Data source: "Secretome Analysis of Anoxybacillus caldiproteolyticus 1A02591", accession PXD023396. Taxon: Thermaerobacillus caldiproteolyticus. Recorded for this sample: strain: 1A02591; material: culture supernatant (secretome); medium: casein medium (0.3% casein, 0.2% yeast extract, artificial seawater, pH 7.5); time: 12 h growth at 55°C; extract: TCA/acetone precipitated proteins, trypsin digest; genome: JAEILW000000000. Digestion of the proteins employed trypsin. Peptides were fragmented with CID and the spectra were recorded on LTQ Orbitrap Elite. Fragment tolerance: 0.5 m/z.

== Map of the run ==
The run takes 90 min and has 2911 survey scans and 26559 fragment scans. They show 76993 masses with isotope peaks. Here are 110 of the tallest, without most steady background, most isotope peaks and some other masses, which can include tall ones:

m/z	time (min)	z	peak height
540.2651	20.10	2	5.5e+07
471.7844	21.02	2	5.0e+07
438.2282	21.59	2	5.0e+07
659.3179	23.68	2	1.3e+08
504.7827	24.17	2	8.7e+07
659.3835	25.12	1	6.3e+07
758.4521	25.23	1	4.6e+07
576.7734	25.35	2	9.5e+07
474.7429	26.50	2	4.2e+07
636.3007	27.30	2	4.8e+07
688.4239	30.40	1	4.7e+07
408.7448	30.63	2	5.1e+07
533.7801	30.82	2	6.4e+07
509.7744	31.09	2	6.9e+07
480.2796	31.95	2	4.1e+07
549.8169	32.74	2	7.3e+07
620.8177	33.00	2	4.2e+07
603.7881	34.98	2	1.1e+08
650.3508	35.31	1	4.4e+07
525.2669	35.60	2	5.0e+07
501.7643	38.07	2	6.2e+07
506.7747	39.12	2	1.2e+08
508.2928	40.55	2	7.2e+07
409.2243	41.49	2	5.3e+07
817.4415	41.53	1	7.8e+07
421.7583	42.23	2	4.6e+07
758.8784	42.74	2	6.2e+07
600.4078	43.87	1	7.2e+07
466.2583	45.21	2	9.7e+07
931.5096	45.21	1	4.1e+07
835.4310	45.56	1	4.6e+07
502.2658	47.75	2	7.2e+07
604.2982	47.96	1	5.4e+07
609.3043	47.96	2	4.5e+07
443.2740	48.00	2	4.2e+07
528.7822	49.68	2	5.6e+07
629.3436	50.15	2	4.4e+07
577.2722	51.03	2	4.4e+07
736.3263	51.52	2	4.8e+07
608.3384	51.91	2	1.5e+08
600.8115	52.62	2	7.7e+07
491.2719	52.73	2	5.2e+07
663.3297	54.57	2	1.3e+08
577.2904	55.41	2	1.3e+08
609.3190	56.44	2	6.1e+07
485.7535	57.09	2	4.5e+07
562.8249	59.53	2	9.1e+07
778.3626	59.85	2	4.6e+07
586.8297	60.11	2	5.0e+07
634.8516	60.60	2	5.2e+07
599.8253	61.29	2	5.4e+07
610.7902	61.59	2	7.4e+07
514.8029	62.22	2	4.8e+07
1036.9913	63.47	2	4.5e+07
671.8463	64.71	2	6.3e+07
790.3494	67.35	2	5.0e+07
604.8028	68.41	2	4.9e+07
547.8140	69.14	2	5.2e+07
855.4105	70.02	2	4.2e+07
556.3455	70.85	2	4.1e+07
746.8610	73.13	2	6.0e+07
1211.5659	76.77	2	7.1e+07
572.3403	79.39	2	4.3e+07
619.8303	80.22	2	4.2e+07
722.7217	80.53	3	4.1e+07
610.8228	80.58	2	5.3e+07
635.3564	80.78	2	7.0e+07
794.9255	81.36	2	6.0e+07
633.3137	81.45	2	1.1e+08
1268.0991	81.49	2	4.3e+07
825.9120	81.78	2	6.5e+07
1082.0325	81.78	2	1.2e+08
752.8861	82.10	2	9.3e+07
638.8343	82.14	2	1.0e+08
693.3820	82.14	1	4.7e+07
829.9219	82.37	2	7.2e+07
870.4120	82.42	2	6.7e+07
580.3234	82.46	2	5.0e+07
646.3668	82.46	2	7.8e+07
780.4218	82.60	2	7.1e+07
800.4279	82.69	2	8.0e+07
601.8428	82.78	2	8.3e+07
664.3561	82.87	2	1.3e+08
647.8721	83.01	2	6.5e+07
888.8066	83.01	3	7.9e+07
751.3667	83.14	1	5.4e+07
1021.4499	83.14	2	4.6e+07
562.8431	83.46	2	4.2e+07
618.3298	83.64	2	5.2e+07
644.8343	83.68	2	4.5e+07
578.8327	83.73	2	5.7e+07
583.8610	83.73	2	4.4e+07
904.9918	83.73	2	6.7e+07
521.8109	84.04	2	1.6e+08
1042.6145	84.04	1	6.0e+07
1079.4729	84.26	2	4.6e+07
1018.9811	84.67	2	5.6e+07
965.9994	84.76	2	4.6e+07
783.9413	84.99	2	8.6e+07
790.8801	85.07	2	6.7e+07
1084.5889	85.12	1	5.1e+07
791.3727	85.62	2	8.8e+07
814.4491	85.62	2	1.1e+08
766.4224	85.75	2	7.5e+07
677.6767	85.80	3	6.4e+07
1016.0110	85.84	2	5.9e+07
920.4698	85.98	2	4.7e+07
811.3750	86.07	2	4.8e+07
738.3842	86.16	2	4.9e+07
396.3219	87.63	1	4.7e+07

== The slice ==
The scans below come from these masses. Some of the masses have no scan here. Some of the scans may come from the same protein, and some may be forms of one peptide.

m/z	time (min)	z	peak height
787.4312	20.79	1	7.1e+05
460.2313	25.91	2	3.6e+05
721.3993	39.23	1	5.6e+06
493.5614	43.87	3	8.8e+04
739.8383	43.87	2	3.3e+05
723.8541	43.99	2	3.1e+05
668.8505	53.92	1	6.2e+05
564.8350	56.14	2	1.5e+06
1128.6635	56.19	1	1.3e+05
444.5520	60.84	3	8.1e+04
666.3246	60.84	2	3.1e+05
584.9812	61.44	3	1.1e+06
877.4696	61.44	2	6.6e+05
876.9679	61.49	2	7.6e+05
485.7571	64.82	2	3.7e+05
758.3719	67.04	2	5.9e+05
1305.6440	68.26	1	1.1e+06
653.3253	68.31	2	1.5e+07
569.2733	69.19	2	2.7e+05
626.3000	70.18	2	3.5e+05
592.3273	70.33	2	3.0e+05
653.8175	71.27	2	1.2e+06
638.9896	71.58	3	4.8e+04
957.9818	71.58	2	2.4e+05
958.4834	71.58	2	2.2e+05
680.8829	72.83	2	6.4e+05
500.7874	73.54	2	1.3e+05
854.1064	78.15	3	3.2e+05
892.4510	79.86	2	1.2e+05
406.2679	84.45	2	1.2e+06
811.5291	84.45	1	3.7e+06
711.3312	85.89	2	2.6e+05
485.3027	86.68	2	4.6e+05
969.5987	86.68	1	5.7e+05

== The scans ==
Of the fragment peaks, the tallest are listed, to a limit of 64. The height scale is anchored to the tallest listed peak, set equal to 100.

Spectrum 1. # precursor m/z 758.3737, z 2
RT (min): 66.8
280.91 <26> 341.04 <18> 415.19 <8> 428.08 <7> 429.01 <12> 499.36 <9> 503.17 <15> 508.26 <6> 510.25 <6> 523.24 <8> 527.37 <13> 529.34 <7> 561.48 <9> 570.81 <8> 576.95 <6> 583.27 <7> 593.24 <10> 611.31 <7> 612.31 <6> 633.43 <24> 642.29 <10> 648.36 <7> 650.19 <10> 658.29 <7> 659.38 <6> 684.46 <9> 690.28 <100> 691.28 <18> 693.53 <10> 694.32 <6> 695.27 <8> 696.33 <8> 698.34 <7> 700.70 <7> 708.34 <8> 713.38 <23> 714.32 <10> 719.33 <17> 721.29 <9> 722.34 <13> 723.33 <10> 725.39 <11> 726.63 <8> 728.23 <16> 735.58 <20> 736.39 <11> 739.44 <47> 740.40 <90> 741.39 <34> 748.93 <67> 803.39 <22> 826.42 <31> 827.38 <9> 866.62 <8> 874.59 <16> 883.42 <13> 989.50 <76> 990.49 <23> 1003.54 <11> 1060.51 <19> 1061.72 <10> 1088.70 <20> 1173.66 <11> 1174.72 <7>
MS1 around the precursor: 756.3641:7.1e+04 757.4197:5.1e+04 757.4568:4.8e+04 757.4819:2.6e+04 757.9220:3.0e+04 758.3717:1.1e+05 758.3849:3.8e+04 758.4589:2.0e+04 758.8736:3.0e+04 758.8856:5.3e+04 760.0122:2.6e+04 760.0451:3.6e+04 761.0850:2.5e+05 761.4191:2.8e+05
Peptide: IADQVDALGPEMEK (very likely)
Protein: Protein translocase subunit SecA (secA, A0A7V9Z8A9, Thermaerobacillus caldiproteolyticus)
Peak annotations:
633.43	y5
690.28	y6
803.39	y7
874.59	y8
989.50	y9
1088.70	y10
428.08	b4
527.37	b5
642.29	b6
713.38	b7
826.42	b8
883.42	b9
510.25	b5-NH3
695.27	b7-H2O
696.33	b7-NH3
499.36	a5
748.93	precursor-H2O^2+
691.28	y6 iso1
714.32	b7 iso1
827.38	b8 iso1
990.49	y9 iso1

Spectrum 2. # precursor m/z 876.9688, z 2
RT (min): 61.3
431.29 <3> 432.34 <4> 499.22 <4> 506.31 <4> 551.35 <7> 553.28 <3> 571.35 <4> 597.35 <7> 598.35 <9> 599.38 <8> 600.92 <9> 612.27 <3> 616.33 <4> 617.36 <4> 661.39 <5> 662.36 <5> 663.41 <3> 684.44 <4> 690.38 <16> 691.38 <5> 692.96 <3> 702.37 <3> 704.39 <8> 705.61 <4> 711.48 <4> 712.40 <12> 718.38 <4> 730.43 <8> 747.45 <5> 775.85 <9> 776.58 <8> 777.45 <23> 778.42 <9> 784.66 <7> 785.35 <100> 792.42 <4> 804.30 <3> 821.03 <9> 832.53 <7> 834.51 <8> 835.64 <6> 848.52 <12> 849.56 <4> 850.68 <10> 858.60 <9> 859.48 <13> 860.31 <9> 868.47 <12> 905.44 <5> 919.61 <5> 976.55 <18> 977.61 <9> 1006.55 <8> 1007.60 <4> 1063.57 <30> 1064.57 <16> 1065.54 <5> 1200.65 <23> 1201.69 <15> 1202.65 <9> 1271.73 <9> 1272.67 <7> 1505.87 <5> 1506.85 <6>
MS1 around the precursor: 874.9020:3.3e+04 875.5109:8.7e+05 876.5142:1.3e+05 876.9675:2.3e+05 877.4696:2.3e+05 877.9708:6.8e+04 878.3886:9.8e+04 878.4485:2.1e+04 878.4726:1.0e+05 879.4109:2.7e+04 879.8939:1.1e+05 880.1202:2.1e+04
Peptide: LAPSLAHGSAAPEGFVTK (near certain)
Protein: Probable sugar-binding periplasmic protein (HNR31_001300, A0A7V9Z5Y5, Thermaerobacillus caldiproteolyticus)
Peak annotations:
551.35	y5
777.45	y7
848.52	y8
919.61	y9
1006.55	y10
1063.57	y11
1200.65	y12
600.92	y12^2+
1271.73	y13
692.96	y14^2+
785.35	y16^2+
553.28	b6
690.38	b7
747.45	b8
834.51	b9
905.44	b10
976.55	b11
1202.65	b13
1505.87	b16
730.43	b8-NH3
691.38	b7 iso1
778.42	y7 iso1
849.56	y8 iso1
977.61	b11 iso1
1007.60	y10 iso1
1064.57	y11 iso1
1201.69	y12 iso1
1272.67	y13 iso1
1506.85	b16 iso1

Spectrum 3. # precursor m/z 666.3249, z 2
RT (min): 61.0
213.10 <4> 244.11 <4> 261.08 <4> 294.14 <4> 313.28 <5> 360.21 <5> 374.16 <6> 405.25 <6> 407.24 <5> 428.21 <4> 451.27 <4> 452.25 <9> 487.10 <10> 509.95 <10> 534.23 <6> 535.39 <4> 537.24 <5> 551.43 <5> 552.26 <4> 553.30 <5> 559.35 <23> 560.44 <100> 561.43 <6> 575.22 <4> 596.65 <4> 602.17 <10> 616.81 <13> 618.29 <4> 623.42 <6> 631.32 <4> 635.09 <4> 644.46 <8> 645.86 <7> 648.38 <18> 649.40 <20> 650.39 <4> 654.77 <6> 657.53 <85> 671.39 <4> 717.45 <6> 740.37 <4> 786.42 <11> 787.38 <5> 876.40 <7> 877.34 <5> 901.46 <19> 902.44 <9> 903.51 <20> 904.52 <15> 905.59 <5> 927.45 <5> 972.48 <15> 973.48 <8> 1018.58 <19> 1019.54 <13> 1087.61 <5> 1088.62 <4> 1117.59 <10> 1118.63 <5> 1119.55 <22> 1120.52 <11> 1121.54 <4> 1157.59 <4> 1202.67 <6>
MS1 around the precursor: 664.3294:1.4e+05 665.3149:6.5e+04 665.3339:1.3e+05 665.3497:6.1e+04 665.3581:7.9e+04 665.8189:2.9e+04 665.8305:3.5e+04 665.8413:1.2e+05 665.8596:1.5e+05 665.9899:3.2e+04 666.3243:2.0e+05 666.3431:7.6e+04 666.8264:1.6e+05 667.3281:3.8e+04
Peptide: VLFADDHEMVR (near certain)
Protein: NarL family two-component system response regulator LiaR (HNR31_001162, A0A7V9Z5E7, Thermaerobacillus caldiproteolyticus)
Peak annotations:
405.25	y3
534.23	y4
671.39	y5
786.42	y6
901.46	y7
451.27	y7^2+
972.48	y8
487.10	y8^2+
1119.55	y9
560.44	y9^2+
616.81	y10^2+
213.10	b2
360.21	b3
927.45	b8
1157.59	b10
657.53	precursor-H2O^2+
787.38	y6 iso1
902.44	y7 iso1
973.48	y8 iso1
1120.52	y9 iso1

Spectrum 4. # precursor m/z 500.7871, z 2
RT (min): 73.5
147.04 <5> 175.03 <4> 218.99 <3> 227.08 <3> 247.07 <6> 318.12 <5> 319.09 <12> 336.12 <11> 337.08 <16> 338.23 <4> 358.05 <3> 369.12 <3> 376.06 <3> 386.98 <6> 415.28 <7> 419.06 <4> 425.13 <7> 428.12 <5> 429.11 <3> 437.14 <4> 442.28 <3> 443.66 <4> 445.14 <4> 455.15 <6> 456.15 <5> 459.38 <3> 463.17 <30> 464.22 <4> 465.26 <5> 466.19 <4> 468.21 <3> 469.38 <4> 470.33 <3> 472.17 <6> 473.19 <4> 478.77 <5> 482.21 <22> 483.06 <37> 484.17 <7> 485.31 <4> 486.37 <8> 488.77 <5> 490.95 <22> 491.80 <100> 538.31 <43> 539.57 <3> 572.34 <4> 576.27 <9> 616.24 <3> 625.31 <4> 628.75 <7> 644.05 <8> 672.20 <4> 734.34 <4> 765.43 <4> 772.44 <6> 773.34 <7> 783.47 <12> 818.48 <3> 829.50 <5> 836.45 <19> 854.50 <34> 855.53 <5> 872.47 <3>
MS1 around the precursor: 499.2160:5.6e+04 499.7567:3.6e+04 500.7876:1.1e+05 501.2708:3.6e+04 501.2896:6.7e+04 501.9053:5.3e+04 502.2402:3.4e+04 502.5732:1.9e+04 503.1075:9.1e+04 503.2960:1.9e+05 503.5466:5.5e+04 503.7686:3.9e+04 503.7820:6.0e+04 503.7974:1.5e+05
Peptide: TPLIISGTAQ (near certain)
Protein: Protein translocase subunit SecA (secA, A0A7V9Z8A9, Thermaerobacillus caldiproteolyticus)
Peak annotations:
147.04	y1
319.09	y3
376.06	y4
463.17	y5
576.27	y6
538.31	b5
625.31	b6
783.47	b8
854.50	b9
445.14	y5-H2O
765.43	b8-H2O
836.45	b9-H2O
491.80	precursor-H2O^2+
464.22	y5 iso1
855.53	b9 iso1

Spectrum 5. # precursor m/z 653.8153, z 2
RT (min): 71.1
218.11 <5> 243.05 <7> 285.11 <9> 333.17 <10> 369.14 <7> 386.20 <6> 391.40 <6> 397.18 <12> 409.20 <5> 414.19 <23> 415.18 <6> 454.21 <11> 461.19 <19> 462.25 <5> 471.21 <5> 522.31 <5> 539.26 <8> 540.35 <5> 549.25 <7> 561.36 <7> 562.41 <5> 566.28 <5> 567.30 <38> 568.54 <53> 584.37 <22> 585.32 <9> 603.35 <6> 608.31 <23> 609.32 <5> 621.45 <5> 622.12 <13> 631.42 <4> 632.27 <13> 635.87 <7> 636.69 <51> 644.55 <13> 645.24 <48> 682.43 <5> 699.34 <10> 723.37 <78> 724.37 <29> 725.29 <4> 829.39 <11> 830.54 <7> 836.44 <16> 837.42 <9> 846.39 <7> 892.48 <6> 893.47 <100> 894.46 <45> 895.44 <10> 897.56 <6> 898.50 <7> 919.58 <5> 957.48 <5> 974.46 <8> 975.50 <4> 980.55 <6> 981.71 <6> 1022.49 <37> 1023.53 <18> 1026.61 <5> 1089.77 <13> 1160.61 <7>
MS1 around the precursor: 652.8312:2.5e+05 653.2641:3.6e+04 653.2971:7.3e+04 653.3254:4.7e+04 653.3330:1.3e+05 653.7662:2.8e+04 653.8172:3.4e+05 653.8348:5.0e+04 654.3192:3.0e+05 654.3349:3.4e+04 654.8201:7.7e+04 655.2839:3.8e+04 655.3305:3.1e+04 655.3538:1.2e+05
Peptide: GNLEGIDFGAN[+0.9840]AK (near certain)
Protein: 2,3,4,5-tetrahydropyridine-2,6-dicarboxylate N-acetyltransferase (dapH, A0A7W0BY22, Thermaerobacillus caldiproteolyticus)
Peak annotations:
218.11	y2
333.17	y3
461.19	y5
608.31	y6
723.37	y7
836.44	y8
893.47	y9
1022.49	y10
568.54	y11^2+
285.11	b3
414.19	b4
471.21	b5
584.37	b6
699.34	b7
846.39	b8
974.46	b10
1160.61	b12
397.18	b4-NH3
454.21	b5-NH3
566.28	b6-H2O
567.30	b6-NH3
682.43	b7-NH3
829.39	b8-NH3
957.48	b10-NH3
645.24	precursor-H2O^2+
415.18	b4 iso1
462.25	y5 iso1
585.32	b6 iso1
609.32	y6 iso1
724.37	y7 iso1
830.54	b8-NH3 iso1
837.42	y8 iso1
894.46	y9 iso1
975.50	b10 iso1
1023.53	y10 iso1

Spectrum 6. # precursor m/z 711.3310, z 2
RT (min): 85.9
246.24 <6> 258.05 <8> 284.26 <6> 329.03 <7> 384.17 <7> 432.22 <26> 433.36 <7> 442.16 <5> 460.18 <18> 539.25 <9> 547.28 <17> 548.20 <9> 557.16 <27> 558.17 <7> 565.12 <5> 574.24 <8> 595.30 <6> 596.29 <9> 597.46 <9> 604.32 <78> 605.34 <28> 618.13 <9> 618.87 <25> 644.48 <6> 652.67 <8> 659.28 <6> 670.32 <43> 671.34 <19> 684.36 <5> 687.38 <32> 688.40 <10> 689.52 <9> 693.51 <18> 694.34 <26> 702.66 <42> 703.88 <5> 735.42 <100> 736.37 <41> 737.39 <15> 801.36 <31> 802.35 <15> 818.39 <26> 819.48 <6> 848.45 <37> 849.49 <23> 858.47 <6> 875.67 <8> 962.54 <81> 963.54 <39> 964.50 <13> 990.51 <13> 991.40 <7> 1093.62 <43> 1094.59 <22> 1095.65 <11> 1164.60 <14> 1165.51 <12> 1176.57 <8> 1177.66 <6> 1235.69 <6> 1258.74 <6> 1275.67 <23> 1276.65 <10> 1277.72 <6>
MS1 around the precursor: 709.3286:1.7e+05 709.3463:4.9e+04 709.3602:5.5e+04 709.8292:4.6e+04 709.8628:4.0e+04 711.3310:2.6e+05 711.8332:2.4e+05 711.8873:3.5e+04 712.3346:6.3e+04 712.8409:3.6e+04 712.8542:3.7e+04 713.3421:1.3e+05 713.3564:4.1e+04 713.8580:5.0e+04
Peptide: GEAAMNIMGDWVK (near certain)
Protein: Probable sugar-binding periplasmic protein (HNR31_001300, A0A7V9Z5Y5, Thermaerobacillus caldiproteolyticus)
Peak annotations:
246.24	y2
547.28	y4
604.32	y5
735.42	y6
848.45	y7
962.54	y8
1093.62	y9
1164.60	y10
1235.69	y11
258.05	b3
329.03	b4
460.18	b5
574.24	b6
687.38	b7
818.39	b8
990.51	b10
1176.57	b11
1275.67	b12
442.16	b5-H2O
557.16	b6-NH3
670.32	b7-NH3
801.36	b8-NH3
858.47	b9-NH3
659.28	a7
432.22	y3 or a5
702.66	precursor-H2O^2+
558.17	b6-NH3 iso1
605.34	y5 iso1
671.34	b7-NH3 iso1
688.40	b7 iso1
736.37	y6 iso1
802.35	b8-NH3 iso1
819.48	b8 iso1
849.49	y7 iso1
963.54	y8 iso1
991.40	b10 iso1
1094.59	y9 iso1
1165.51	y10 iso1
1177.66	b11 iso1
1276.65	b12 iso1

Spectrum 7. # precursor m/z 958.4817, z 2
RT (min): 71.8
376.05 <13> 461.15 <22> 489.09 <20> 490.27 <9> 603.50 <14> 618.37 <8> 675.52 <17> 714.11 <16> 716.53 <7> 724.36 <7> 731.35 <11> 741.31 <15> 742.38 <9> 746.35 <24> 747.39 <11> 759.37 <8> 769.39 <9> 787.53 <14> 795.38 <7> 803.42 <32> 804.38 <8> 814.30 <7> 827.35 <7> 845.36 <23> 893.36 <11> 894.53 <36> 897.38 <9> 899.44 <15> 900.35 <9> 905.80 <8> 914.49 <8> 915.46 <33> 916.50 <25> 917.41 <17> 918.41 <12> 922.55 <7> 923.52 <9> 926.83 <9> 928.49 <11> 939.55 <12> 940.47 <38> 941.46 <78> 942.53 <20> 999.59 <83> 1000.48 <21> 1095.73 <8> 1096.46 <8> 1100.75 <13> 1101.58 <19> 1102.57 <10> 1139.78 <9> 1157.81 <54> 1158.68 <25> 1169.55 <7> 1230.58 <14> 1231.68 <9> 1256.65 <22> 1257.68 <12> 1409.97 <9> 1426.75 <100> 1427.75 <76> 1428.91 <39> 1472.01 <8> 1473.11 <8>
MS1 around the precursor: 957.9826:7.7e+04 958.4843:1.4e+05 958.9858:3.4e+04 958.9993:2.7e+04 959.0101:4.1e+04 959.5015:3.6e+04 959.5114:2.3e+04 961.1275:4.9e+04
Peptide: YPDIPVENAAVAGGAGTNAK picked at isotope +1 (near certain)
Protein: Probable sugar-binding periplasmic protein (HNR31_001300, A0A7V9Z5Y5, Thermaerobacillus caldiproteolyticus)
Peak annotations:
618.37	y7
675.52	y8
746.35	y9
845.36	y10
1101.58	y13
1230.58	y14
1426.75	y16
714.11	y16^2+
376.05	b3
489.09	b4
814.30	b7
928.49	b8
999.59	b9
1169.55	b11
827.35	y10-H2O
899.44	y11-NH3
461.15	a4
747.39	y9 iso1
900.35	y11-NH3 iso1
1000.48	b9 iso1
1102.57	y13 iso1
1231.68	y14 iso1
1427.75	y16 iso1

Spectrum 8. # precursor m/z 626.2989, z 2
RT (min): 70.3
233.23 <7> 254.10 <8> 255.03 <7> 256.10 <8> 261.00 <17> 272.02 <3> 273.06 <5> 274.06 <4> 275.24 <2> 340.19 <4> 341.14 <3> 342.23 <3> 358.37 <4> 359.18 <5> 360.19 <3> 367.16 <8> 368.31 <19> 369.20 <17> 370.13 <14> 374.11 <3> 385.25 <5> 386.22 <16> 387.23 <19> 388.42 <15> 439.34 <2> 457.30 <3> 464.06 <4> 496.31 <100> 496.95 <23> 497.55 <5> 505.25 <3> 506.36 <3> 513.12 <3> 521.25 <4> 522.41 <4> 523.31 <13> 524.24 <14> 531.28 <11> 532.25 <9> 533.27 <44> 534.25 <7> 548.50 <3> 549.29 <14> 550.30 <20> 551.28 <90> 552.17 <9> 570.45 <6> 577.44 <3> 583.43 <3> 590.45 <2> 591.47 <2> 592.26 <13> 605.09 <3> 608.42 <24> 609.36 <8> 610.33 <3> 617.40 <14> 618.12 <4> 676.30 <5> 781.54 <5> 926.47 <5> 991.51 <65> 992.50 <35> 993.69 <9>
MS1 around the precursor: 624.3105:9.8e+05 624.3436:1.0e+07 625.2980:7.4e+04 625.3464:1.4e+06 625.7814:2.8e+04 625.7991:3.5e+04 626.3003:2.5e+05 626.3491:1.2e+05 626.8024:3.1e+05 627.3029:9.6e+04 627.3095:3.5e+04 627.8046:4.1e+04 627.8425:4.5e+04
Peptide: MEPLNDLYEK (toss-up)
Protein: Probable sugar-binding periplasmic protein (HNR31_001300, A0A7V9Z5Y5, Thermaerobacillus caldiproteolyticus), if the peptide is right
Peak annotations:
991.51	y8
496.31	y8^2+
261.00	b2
340.19	b3-H2O
617.40	precursor-H2O^2+
992.50	y8 iso1

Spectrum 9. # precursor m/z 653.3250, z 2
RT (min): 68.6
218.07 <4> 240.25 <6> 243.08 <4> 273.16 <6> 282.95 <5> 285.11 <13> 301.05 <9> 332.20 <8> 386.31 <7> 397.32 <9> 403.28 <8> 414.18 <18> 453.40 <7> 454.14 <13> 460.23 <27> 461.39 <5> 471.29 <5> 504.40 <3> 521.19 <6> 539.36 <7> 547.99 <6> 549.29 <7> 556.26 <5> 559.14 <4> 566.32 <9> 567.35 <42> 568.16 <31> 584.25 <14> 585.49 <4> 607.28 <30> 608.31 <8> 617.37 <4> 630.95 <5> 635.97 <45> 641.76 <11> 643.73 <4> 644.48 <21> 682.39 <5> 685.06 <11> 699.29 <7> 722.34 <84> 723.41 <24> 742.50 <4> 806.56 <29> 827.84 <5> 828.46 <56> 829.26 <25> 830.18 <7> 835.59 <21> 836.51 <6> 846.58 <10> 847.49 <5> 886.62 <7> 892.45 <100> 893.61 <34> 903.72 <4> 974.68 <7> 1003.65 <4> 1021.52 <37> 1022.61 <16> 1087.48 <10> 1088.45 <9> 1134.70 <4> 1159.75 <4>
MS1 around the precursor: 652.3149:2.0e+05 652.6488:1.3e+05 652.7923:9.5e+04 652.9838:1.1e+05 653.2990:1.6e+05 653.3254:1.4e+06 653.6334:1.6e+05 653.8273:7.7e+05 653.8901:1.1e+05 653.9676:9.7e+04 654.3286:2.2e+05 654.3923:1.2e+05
Against scan 5, this peptide measures about 0.98 Da lighter. Shared peaks include that scan's b3, b4, b5, b6, b7 and y2.
Peptide: GNLEGIDFGANAK (near certain)
Protein: 2,3,4,5-tetrahydropyridine-2,6-dicarboxylate N-acetyltransferase (dapH, A0A7W0BY22, Thermaerobacillus caldiproteolyticus)
Peak annotations:
218.07	y2
332.20	y3
403.28	y4
460.23	y5
607.28	y6
722.34	y7
835.59	y8
892.45	y9
1021.52	y10
1134.70	y11
285.11	b3
414.18	b4
471.29	b5
584.25	b6
699.29	b7
454.14	b5-NH3
566.32	b6-H2O
682.39	b7-NH3
828.46	b8-H2O
556.26	a6
644.48	precursor-H2O^2+
461.39	y5 iso1
608.31	y6 iso1
723.41	y7 iso1
829.26	b8-H2O iso1
836.51	y8 iso1
893.61	y9 iso1
1022.61	y10 iso1

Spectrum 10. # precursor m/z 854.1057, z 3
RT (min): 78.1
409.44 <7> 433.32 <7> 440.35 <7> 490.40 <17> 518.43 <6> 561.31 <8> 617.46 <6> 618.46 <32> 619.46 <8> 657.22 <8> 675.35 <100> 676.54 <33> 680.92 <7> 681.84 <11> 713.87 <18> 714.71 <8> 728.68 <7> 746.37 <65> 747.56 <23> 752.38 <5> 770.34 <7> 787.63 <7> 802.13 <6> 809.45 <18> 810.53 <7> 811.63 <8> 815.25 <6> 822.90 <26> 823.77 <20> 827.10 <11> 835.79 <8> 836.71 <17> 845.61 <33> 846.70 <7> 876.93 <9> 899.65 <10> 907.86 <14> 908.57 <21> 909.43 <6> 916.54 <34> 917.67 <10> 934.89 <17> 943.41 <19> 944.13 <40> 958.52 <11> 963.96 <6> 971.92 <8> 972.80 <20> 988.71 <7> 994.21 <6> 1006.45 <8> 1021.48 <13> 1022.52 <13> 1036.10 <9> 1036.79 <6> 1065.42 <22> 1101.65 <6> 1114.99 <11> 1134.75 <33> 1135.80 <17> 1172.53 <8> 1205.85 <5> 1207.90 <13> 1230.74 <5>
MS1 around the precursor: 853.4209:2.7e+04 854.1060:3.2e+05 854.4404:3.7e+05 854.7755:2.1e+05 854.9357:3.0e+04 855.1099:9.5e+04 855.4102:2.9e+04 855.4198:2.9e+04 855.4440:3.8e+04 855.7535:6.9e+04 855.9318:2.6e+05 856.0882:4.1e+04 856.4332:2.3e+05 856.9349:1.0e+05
Peptide: LFQEKYPDIPVENAAVAGGAGTNAK (near certain)
Protein: Probable sugar-binding periplasmic protein (HNR31_001300, A0A7V9Z5Y5, Thermaerobacillus caldiproteolyticus)
Peak annotations:
433.32	y4
490.40	y5
561.31	y6
618.46	y7
675.35	y8
746.37	y9
845.61	y10
916.54	y11
1101.65	y13
1230.74	y14
713.87	y16^2+
876.93	y19^2+
681.84	y21^3+
518.43	b4
809.45	b6
1021.48	b8
1134.75	b9
787.63	b13^2+
822.90	b14^2+
907.86	b16^2+
943.41	b17^2+
971.92	b18^2+
1036.10	b20^2+
1114.99	b22^2+
1172.53	b23^2+
1207.90	b24^2+
619.46	y7 iso1
676.54	y8 iso1
747.56	y9 iso1
810.53	b6 iso1
846.70	y10 iso1
917.67	y11 iso1
1135.80	b9 iso1

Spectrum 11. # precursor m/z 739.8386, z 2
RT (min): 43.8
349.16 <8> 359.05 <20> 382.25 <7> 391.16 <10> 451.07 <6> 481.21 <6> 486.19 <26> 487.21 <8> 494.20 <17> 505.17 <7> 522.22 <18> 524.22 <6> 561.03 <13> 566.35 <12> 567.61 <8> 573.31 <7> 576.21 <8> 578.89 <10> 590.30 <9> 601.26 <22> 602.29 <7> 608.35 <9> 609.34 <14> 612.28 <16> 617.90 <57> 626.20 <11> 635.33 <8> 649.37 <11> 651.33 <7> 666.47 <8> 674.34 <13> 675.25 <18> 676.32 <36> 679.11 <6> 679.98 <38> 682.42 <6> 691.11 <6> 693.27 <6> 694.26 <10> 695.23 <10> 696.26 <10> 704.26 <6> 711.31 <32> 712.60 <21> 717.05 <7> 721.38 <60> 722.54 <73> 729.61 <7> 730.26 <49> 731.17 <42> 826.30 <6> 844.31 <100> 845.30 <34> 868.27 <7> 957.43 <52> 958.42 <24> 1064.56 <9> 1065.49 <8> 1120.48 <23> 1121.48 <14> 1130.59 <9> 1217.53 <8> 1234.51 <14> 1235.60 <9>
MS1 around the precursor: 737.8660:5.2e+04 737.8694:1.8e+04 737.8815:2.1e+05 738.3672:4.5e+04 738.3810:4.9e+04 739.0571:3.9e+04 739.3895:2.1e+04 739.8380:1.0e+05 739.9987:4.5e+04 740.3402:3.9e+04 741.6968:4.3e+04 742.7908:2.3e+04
Peptide: MLNYINEDHSSR (near certain)
Protein: Probable sugar-binding periplasmic protein (HNR31_001300, A0A7V9Z5Y5, Thermaerobacillus caldiproteolyticus)
Peak annotations:
349.16	y3
486.19	y4
601.26	y5
730.26	y6
844.31	y7
957.43	y8
1120.48	y9
1234.51	y10
617.90	y10^2+
674.34	y11^2+
359.05	b3
522.22	b4
635.33	b5
1130.59	b9
1217.53	b10
826.30	y7-H2O
505.17	b4-NH3
494.20	a4
487.21	y4 iso1
602.29	y5 iso1
845.30	y7 iso1
958.42	y8 iso1
1121.48	y9 iso1
1235.60	y10 iso1

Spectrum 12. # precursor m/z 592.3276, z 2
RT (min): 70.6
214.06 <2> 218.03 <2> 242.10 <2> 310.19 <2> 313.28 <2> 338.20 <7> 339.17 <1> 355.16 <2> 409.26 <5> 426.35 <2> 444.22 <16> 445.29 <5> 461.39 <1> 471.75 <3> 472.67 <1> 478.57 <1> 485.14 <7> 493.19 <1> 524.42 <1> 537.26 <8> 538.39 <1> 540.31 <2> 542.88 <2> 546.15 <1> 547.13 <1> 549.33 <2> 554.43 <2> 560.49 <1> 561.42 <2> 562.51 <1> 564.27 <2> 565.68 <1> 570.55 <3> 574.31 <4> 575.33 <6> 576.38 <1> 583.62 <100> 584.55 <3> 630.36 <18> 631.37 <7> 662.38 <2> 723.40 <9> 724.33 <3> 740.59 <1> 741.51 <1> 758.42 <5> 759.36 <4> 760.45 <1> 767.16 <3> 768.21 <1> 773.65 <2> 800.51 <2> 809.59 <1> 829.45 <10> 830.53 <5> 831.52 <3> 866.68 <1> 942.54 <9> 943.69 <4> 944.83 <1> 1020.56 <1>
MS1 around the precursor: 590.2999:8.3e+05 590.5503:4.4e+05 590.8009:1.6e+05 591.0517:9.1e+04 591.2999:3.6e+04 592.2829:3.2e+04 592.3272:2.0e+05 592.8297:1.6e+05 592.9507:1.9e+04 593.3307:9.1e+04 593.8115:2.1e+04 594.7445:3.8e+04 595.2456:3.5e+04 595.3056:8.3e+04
Peptide: QIIAQWPEAK (near certain)
Protein: NarL family two-component system response regulator LiaR (HNR31_001162, A0A7V9Z5E7, Thermaerobacillus caldiproteolyticus)
Peak annotations:
444.22	y4
630.36	y5
758.42	y6
829.45	y7
942.54	y8
471.75	y8^2+
242.10	b2
338.20	b3-NH3
409.26	b4-NH3
537.26	b5-NH3
723.40	b6-NH3
583.62	precursor-H2O^2+
445.29	y4 iso1
538.39	b5-NH3 iso1
631.37	y5 iso1
724.33	b6-NH3 iso1
830.53	y7 iso1
943.69	y8 iso1

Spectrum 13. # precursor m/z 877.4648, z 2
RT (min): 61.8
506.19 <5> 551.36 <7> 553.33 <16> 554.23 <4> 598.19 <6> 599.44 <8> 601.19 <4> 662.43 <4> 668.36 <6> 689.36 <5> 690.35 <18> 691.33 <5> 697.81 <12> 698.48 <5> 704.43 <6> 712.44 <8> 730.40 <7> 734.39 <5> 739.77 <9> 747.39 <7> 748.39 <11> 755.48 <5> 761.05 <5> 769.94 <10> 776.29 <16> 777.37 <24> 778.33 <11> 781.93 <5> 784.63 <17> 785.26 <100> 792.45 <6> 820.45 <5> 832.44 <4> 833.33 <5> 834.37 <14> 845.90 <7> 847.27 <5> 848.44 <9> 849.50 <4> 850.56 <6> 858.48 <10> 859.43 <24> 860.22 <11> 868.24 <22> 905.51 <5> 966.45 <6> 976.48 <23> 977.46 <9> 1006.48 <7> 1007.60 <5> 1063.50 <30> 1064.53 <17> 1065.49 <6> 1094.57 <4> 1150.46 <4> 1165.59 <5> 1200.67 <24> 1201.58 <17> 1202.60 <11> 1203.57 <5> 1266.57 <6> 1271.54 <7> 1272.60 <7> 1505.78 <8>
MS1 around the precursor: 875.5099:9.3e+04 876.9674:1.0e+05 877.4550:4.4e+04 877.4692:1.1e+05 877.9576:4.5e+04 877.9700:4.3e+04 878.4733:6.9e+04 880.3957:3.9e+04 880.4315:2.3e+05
Peptide: LAPSLAHGSAAPEGFVTK picked at isotope +1 (very likely)
Protein: Probable sugar-binding periplasmic protein (HNR31_001300, A0A7V9Z5Y5, Thermaerobacillus caldiproteolyticus)
Peak annotations:
551.36	y5
777.37	y7
848.44	y8
1006.48	y10
1063.50	y11
1200.67	y12
1271.54	y13
785.26	y16^2+
820.45	y17^2+
553.33	b6
690.35	b7
747.39	b8
834.37	b9
905.51	b10
976.48	b11
1202.60	b13
1505.78	b16
730.40	b8-NH3
868.24	precursor-H2O^2+
554.23	b6 iso1
691.33	b7 iso1
778.33	y7 iso1
849.50	y8 iso1
977.46	b11 iso1
1007.60	y10 iso1
1064.53	y11 iso1
1201.58	y12 iso1
1203.57	b13 iso1

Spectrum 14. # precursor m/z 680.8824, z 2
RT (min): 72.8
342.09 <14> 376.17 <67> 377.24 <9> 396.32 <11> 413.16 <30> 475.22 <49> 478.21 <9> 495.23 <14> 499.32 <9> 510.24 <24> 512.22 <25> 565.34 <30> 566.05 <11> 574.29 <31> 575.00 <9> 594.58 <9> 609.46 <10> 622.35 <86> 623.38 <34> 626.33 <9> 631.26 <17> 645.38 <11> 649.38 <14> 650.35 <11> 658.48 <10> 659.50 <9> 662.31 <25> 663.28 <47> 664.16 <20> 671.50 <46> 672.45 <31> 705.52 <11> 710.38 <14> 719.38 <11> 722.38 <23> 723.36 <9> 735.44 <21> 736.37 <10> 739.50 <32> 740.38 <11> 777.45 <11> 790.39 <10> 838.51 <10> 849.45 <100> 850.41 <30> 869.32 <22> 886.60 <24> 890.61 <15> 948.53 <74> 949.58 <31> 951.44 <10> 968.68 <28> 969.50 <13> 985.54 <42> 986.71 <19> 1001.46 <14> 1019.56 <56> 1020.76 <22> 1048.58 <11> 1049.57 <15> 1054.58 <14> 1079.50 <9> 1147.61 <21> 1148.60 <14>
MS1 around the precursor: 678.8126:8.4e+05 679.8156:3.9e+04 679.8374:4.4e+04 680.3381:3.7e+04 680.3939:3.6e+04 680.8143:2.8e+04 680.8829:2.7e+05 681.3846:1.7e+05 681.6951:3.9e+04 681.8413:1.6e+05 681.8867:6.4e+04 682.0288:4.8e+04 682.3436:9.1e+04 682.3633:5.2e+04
Peptide: VNQAVNIFVTQK (near certain)
Protein: Probable sugar-binding periplasmic protein (HNR31_001300, A0A7V9Z5Y5, Thermaerobacillus caldiproteolyticus)
Peak annotations:
376.17	y3
475.22	y4
622.35	y5
735.44	y6
849.45	y7
948.53	y8
1019.56	y9
510.24	y9^2+
1147.61	y10
574.29	y10^2+
342.09	b3
413.16	b4
512.22	b5
626.33	b6
739.50	b7
985.54	b9
495.23	b5-NH3
722.38	b7-NH3
671.50	precursor-H2O^2+
377.24	y3 iso1
623.38	y5 iso1
723.36	b7-NH3 iso1
736.37	y6 iso1
740.38	b7 iso1
850.41	y7 iso1
949.58	y8 iso1
986.71	b9 iso1
1148.60	y10 iso1

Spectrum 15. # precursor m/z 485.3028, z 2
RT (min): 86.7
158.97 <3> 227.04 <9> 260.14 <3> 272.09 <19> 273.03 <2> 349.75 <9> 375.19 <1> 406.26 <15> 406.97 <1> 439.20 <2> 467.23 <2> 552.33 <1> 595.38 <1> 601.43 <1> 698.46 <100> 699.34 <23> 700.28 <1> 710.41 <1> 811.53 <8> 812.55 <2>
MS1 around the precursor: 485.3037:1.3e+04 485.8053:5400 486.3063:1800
Peptide: SAIPLLDLK (near certain)
Protein: 2,3,4,5-tetrahydropyridine-2,6-dicarboxylate N-acetyltransferase (dapH, A0A7W0BY22, Thermaerobacillus caldiproteolyticus)
Peak annotations:
260.14	y2
375.19	y3
698.46	y6
349.75	y6^2+
811.53	y7
406.26	y7^2+
158.97	b2
272.09	b3
595.38	b6
710.41	b7
699.34	y6 iso1
812.55	y7 iso1

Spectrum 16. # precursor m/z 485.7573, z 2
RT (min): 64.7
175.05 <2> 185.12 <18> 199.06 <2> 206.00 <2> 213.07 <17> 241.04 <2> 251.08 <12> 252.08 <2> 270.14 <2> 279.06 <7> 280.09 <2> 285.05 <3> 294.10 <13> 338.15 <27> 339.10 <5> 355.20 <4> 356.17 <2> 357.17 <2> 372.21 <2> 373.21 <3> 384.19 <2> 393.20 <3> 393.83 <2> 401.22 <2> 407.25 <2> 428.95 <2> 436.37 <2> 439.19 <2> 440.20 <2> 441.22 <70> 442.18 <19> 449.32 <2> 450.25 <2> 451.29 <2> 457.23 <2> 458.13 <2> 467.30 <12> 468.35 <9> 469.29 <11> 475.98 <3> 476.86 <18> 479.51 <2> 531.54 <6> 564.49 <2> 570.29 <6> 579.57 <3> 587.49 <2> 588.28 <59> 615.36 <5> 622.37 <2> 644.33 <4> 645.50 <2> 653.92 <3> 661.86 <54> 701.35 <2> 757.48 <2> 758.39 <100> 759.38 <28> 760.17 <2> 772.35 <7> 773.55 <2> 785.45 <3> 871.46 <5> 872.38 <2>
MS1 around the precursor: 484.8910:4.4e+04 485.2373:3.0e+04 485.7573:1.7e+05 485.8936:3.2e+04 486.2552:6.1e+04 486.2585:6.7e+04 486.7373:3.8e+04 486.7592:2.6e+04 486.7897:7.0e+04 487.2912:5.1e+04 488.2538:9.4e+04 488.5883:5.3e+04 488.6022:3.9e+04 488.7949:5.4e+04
Peptide: VLGMYPYK (likely)
Protein: Protein translocase subunit SecA (secA, A0A7V9Z8A9, Thermaerobacillus caldiproteolyticus), if the peptide is right
Peak annotations:
570.29	y4
758.39	y6
871.46	y7
436.37	y7^2+
213.07	b2
270.14	b3
185.12	a2
373.21	a4
476.86	precursor-H2O^2+
759.38	y6 iso1
872.38	y7 iso1

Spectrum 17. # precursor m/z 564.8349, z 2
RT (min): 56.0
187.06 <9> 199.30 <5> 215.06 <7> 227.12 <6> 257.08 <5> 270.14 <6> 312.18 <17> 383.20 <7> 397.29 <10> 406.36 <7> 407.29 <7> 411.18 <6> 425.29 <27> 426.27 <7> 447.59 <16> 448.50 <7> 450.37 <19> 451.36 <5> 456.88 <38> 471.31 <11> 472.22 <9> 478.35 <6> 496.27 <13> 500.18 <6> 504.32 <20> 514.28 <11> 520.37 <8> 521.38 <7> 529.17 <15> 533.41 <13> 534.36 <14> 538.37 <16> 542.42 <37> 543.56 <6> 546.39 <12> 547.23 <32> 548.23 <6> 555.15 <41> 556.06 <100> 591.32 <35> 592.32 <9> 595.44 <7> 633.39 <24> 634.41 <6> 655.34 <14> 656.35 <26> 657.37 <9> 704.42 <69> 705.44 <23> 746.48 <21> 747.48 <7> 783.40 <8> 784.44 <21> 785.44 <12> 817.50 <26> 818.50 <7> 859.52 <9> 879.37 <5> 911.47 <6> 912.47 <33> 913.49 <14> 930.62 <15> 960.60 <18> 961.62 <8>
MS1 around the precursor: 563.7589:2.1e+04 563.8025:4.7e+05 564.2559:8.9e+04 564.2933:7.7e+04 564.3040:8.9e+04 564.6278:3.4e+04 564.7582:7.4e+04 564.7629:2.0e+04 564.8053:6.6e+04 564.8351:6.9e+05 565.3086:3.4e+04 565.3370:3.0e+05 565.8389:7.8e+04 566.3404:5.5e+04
Relative to scan 4, the neutral mass is about 128.10 Da heavier. The peaks in common include that scan's b5 and b8. Shifted by that mass: that scan's y4 to 504.32 (y5 here), y5 to 591.32 (y6 here), y6 to 704.42 (y7 here).
Peptide: TPLIISGTAQK (near certain)
Protein: Protein translocase subunit SecA (secA, A0A7V9Z8A9, Thermaerobacillus caldiproteolyticus)
Peak annotations:
504.32	y5
591.32	y6
704.42	y7
817.50	y8
930.62	y9
514.28	y10^2+
312.18	b3
425.29	b4
538.37	b5
783.40	b8
456.88	y9-H2O^2+
520.37	b5-H2O
397.29	a4
556.06	precursor-H2O^2+
426.27	b4 iso1
592.32	y6 iso1
705.44	y7 iso1
818.50	y8 iso1

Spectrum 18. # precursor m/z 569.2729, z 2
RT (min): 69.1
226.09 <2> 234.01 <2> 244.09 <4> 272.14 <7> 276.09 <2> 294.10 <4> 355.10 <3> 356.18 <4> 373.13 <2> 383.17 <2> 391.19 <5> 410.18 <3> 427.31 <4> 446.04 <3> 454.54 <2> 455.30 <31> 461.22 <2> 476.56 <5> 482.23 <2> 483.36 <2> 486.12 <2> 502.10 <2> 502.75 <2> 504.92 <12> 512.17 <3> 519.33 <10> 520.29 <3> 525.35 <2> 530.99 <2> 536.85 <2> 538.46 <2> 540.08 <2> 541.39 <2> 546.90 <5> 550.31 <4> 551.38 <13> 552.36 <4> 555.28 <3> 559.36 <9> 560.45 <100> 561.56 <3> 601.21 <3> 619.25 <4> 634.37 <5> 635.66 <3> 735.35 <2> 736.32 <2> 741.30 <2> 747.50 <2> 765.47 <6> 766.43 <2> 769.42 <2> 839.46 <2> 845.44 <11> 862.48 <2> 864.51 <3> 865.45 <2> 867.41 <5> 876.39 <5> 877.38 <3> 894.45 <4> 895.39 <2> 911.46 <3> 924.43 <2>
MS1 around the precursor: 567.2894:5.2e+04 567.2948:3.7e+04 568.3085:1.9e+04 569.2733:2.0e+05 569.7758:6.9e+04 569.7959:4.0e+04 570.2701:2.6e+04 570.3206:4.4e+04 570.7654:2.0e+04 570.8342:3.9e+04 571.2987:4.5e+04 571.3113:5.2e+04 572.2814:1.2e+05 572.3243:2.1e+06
Peptide: EGWMDKFPK (near certain)
Protein: Probable sugar-binding periplasmic protein (HNR31_001300, A0A7V9Z5Y5, Thermaerobacillus caldiproteolyticus)
Peak annotations:
244.09	y2
391.19	y3
519.33	y4
634.37	y5
765.47	y6
504.92	y8^2+
373.13	b3
619.25	b5
894.45	b7
355.10	b3-H2O
486.12	b4-H2O
601.21	b5-H2O
876.39	b7-H2O
560.45	precursor-H2O^2+
520.29	y4 iso1
766.43	y6 iso1
895.39	b7 iso1

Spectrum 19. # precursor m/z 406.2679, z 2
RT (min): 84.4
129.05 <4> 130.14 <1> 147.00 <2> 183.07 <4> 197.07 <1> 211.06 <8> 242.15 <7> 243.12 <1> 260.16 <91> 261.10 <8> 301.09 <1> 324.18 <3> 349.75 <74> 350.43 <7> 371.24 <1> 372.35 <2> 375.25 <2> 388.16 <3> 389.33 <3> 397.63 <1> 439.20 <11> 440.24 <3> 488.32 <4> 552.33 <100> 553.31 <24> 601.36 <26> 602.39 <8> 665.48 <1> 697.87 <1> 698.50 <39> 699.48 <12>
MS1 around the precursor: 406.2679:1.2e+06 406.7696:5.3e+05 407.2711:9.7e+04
Compared with scan 15, this peptide measures about 158.07 Da lighter. Shared peaks include that scan's y2, y3, y6 and y6^2+. Shifted by that mass: scan 15's b7 to 552.33 (b5 here).
Peptide: IPLLDLK (near certain)
Protein: 2,3,4,5-tetrahydropyridine-2,6-dicarboxylate N-acetyltransferase (dapH, A0A7W0BY22, Thermaerobacillus caldiproteolyticus)
Peak annotations:
147.00	y1
260.16	y2
375.25	y3
488.32	y4
601.36	y5
698.50	y6
349.75	y6^2+
211.06	b2
324.18	b3
552.33	b5
665.48	b6
129.05	y1-H2O
242.15	y2-H2O
183.07	a2
553.31	b5 iso1
602.39	y5 iso1
699.48	y6 iso1

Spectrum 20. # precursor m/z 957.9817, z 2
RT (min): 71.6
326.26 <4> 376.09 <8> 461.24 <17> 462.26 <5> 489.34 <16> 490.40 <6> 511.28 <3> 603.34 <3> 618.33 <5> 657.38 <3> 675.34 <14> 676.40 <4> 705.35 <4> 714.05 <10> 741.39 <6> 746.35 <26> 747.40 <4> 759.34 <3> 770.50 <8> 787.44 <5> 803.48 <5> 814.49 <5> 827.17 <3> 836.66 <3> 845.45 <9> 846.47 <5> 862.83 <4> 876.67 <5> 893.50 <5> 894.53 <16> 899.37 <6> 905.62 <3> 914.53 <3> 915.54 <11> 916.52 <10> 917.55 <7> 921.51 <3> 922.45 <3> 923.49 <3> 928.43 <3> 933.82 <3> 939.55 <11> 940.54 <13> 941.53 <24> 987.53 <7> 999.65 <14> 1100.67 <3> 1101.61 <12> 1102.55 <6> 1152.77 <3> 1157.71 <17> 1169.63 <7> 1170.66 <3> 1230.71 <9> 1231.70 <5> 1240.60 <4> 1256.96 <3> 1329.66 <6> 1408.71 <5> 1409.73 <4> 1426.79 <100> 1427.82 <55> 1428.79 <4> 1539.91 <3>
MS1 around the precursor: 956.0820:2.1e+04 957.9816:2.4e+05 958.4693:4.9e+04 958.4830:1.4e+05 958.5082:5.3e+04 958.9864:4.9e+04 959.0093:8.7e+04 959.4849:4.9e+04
Compared with scan 10, this peptide measures about 645.35 Da lighter. The peaks in common include that scan's y8, y9, y10, y11, y13, y14, y16^2+ and y19^2+. Shifted by that mass: that scan's b8 to 376.09 (b3 here), b9 to 489.34 (b4 here).
Peptide: YPDIPVENAAVAGGAGTNAK (near certain)
Protein: Probable sugar-binding periplasmic protein (HNR31_001300, A0A7V9Z5Y5, Thermaerobacillus caldiproteolyticus)
Peak annotations:
618.33	y7
675.34	y8
746.35	y9
845.45	y10
916.52	y11
987.53	y12
1101.61	y13
1230.71	y14
1329.66	y15
1426.79	y16
714.05	y16^2+
1539.91	y17
770.50	y17^2+
876.67	y19^2+
376.09	b3
489.34	b4
814.49	b7
928.43	b8
999.65	b9
1169.63	b11
1240.60	b12
461.24	a4
676.40	y8 iso1
747.40	y9 iso1
846.47	y10 iso1
917.55	y11 iso1
1102.55	y13 iso1
1170.66	b11 iso1
1231.70	y14 iso1
1427.82	y16 iso1

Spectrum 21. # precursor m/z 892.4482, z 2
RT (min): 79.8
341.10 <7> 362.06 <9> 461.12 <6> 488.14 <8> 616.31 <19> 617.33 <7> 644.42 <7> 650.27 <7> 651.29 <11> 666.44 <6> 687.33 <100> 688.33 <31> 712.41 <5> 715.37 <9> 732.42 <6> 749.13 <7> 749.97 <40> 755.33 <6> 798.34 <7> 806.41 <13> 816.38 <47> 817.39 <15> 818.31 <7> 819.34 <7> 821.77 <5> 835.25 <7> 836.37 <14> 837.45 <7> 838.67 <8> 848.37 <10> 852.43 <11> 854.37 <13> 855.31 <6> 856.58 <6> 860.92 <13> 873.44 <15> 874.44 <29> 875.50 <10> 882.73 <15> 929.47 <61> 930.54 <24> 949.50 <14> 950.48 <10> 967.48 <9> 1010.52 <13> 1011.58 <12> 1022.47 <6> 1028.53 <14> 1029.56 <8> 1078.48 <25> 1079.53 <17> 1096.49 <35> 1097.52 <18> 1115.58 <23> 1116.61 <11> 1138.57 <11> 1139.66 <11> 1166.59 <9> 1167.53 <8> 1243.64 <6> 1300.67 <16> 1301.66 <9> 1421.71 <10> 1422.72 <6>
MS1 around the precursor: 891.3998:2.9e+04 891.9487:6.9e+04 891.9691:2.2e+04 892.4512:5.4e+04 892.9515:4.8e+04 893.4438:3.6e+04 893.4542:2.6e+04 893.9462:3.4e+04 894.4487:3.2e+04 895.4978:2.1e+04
Peptide: ATFYGQSVLEPEVTNK picked at isotope +1 (near certain)
Protein: NarL family two-component system response regulator LiaR (HNR31_001162, A0A7V9Z5E7, Thermaerobacillus caldiproteolyticus)
Peak annotations:
362.06	y3
461.12	y4
687.33	y6
816.38	y7
929.47	y8
1028.53	y9
1115.58	y10
1243.64	y11
1300.67	y12
732.42	y13^2+
856.58	y15^2+
755.33	b7
854.37	b8
967.48	b9
1096.49	b10
1421.71	b13
798.34	y7-H2O
1010.52	y9-H2O
650.27	b6-H2O
651.29	b6-NH3
836.37	b8-H2O
949.50	b9-H2O
1078.48	b10-H2O
882.73	precursor-H2O^2+
688.33	y6 iso1
817.39	y7 iso1
855.31	b8 iso1
930.54	y8 iso1
1029.56	y9 iso1
1079.53	b10-H2O iso1
1116.61	y10 iso1
1301.66	y12 iso1
1422.72	b13 iso1

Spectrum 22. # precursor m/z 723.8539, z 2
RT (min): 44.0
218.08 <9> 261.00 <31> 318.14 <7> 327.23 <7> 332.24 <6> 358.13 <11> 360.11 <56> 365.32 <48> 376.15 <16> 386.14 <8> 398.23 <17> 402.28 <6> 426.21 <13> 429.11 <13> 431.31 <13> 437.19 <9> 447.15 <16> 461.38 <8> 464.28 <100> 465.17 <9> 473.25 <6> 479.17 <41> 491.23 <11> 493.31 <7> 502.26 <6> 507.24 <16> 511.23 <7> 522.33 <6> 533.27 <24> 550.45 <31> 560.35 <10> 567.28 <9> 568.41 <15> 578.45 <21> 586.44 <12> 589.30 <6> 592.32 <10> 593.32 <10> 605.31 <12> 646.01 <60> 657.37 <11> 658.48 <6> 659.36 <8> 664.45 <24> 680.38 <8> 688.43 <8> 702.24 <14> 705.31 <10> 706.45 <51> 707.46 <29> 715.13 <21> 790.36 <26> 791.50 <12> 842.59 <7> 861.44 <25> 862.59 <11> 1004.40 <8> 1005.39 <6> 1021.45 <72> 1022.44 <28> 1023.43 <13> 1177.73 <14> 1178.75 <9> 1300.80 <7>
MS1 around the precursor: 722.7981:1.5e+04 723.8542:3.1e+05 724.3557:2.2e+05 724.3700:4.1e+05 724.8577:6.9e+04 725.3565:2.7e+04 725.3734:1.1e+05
Peptide: GVLGVC[+57.0215]AANNDTQK (near certain)
Protein: AraC family transcriptional regulator (HNR31_002894, A0A7W0C0X0, Thermaerobacillus caldiproteolyticus)
Peak annotations:
376.15	y3
491.23	y4
605.31	y5
790.36	y7
861.44	y8
431.31	y8^2+
1021.45	y9
511.23	y9^2+
589.30	y11^2+
646.01	y12^2+
327.23	b4
426.21	b5
586.44	b6
657.37	b7
842.59	b9
358.13	y3-H2O
473.25	y4-H2O
702.24	y6-NH3
1004.40	y9-NH3
502.26	y9-H2O^2+
568.41	b6-H2O
398.23	a5
715.13	precursor-H2O^2+
658.48	b7 iso1
791.50	y7 iso1
862.59	y8 iso1
1005.39	y9-NH3 iso1
1022.44	y9 iso1

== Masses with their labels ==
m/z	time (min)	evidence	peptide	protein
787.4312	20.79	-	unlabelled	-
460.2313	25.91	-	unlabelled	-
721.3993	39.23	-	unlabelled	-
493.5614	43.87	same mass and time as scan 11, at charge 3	MLNYINEDHSSR	Probable sugar-binding periplasmic protein (A0A7V9Z5Y5)
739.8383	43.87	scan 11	MLNYINEDHSSR	Probable sugar-binding periplasmic protein (A0A7V9Z5Y5)
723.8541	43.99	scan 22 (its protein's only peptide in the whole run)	GVLGVC[+57.0215]AANNDTQK	AraC family transcriptional regulator (A0A7W0C0X0) (rests on one peptide)
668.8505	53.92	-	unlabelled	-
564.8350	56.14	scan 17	TPLIISGTAQK	secA
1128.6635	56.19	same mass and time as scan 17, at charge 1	TPLIISGTAQK	secA
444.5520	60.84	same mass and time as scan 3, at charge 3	VLFADDHEMVR	NarL family two-component system response regulator LiaR (A0A7V9Z5E7)
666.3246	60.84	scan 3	VLFADDHEMVR	NarL family two-component system response regulator LiaR (A0A7V9Z5E7)
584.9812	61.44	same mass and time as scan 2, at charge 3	LAPSLAHGSAAPEGFVTK	Probable sugar-binding periplasmic protein (A0A7V9Z5Y5)
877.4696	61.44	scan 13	LAPSLAHGSAAPEGFVTK picked at isotope +1	Probable sugar-binding periplasmic protein (A0A7V9Z5Y5)
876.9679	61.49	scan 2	LAPSLAHGSAAPEGFVTK	Probable sugar-binding periplasmic protein (A0A7V9Z5Y5)
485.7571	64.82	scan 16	VLGMYPYK (uncertain)	secA, if the peptide is right
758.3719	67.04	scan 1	IADQVDALGPEMEK	secA
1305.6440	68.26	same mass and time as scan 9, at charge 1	GNLEGIDFGANAK	dapH
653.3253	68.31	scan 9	GNLEGIDFGANAK	dapH
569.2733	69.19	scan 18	EGWMDKFPK	Probable sugar-binding periplasmic protein (A0A7V9Z5Y5)
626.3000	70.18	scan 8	MEPLNDLYEK (only a guess)	Probable sugar-binding periplasmic protein (A0A7V9Z5Y5), if the peptide is right
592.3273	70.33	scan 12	QIIAQWPEAK	NarL family two-component system response regulator LiaR (A0A7V9Z5E7)
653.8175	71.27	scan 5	GNLEGIDFGAN[+0.9840]AK	dapH
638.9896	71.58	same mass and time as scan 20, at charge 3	YPDIPVENAAVAGGAGTNAK	Probable sugar-binding periplasmic protein (A0A7V9Z5Y5)
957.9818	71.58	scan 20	YPDIPVENAAVAGGAGTNAK	Probable sugar-binding periplasmic protein (A0A7V9Z5Y5)
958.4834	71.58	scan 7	YPDIPVENAAVAGGAGTNAK picked at isotope +1	Probable sugar-binding periplasmic protein (A0A7V9Z5Y5)
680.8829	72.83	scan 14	VNQAVNIFVTQK	Probable sugar-binding periplasmic protein (A0A7V9Z5Y5)
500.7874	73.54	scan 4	TPLIISGTAQ	secA
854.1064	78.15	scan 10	LFQEKYPDIPVENAAVAGGAGTNAK	Probable sugar-binding periplasmic protein (A0A7V9Z5Y5)
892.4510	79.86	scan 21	ATFYGQSVLEPEVTNK picked at isotope +1	NarL family two-component system response regulator LiaR (A0A7V9Z5E7)
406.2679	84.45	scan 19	IPLLDLK	dapH
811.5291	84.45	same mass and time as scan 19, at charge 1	IPLLDLK	dapH
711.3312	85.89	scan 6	GEAAMNIMGDWVK	Probable sugar-binding periplasmic protein (A0A7V9Z5Y5)
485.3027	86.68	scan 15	SAIPLLDLK	dapH
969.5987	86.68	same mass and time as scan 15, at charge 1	SAIPLLDLK	dapH

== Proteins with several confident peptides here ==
- Scans 1, 4 and 17: 3 peptides of Protein translocase subunit SecA (secA, A0A7V9Z8A9, Thermaerobacillus caldiproteolyticus). These scans cover residues 22-35 and 219-229 of its 837 residues. Scan 16 may belong here too.
- Scans 2, 6, 7, 10, 11, 13, 14, 18 and 20: 7 peptides of Probable sugar-binding periplasmic protein (HNR31_001300, A0A7V9Z5Y5, Thermaerobacillus caldiproteolyticus). These scans cover residues 63-87, 131-139, 252-263, 275-287 and 383-412 of its 430 residues. Scan 8 may belong here too.
- Scans 3, 12 and 21: 3 peptides of NarL family two-component system response regulator LiaR (HNR31_001162, A0A7V9Z5E7, Thermaerobacillus caldiproteolyticus). These scans cover residues 4-14, 68-77 and 117-132 of its 210 residues.
- Scans 5, 9, 15 and 19: 3 peptides of 2,3,4,5-tetrahydropyridine-2,6-dicarboxylate N-acetyltransferase (dapH, A0A7W0BY22, Thermaerobacillus caldiproteolyticus). These scans cover residues 28-40 and 80-88 of its 236 residues.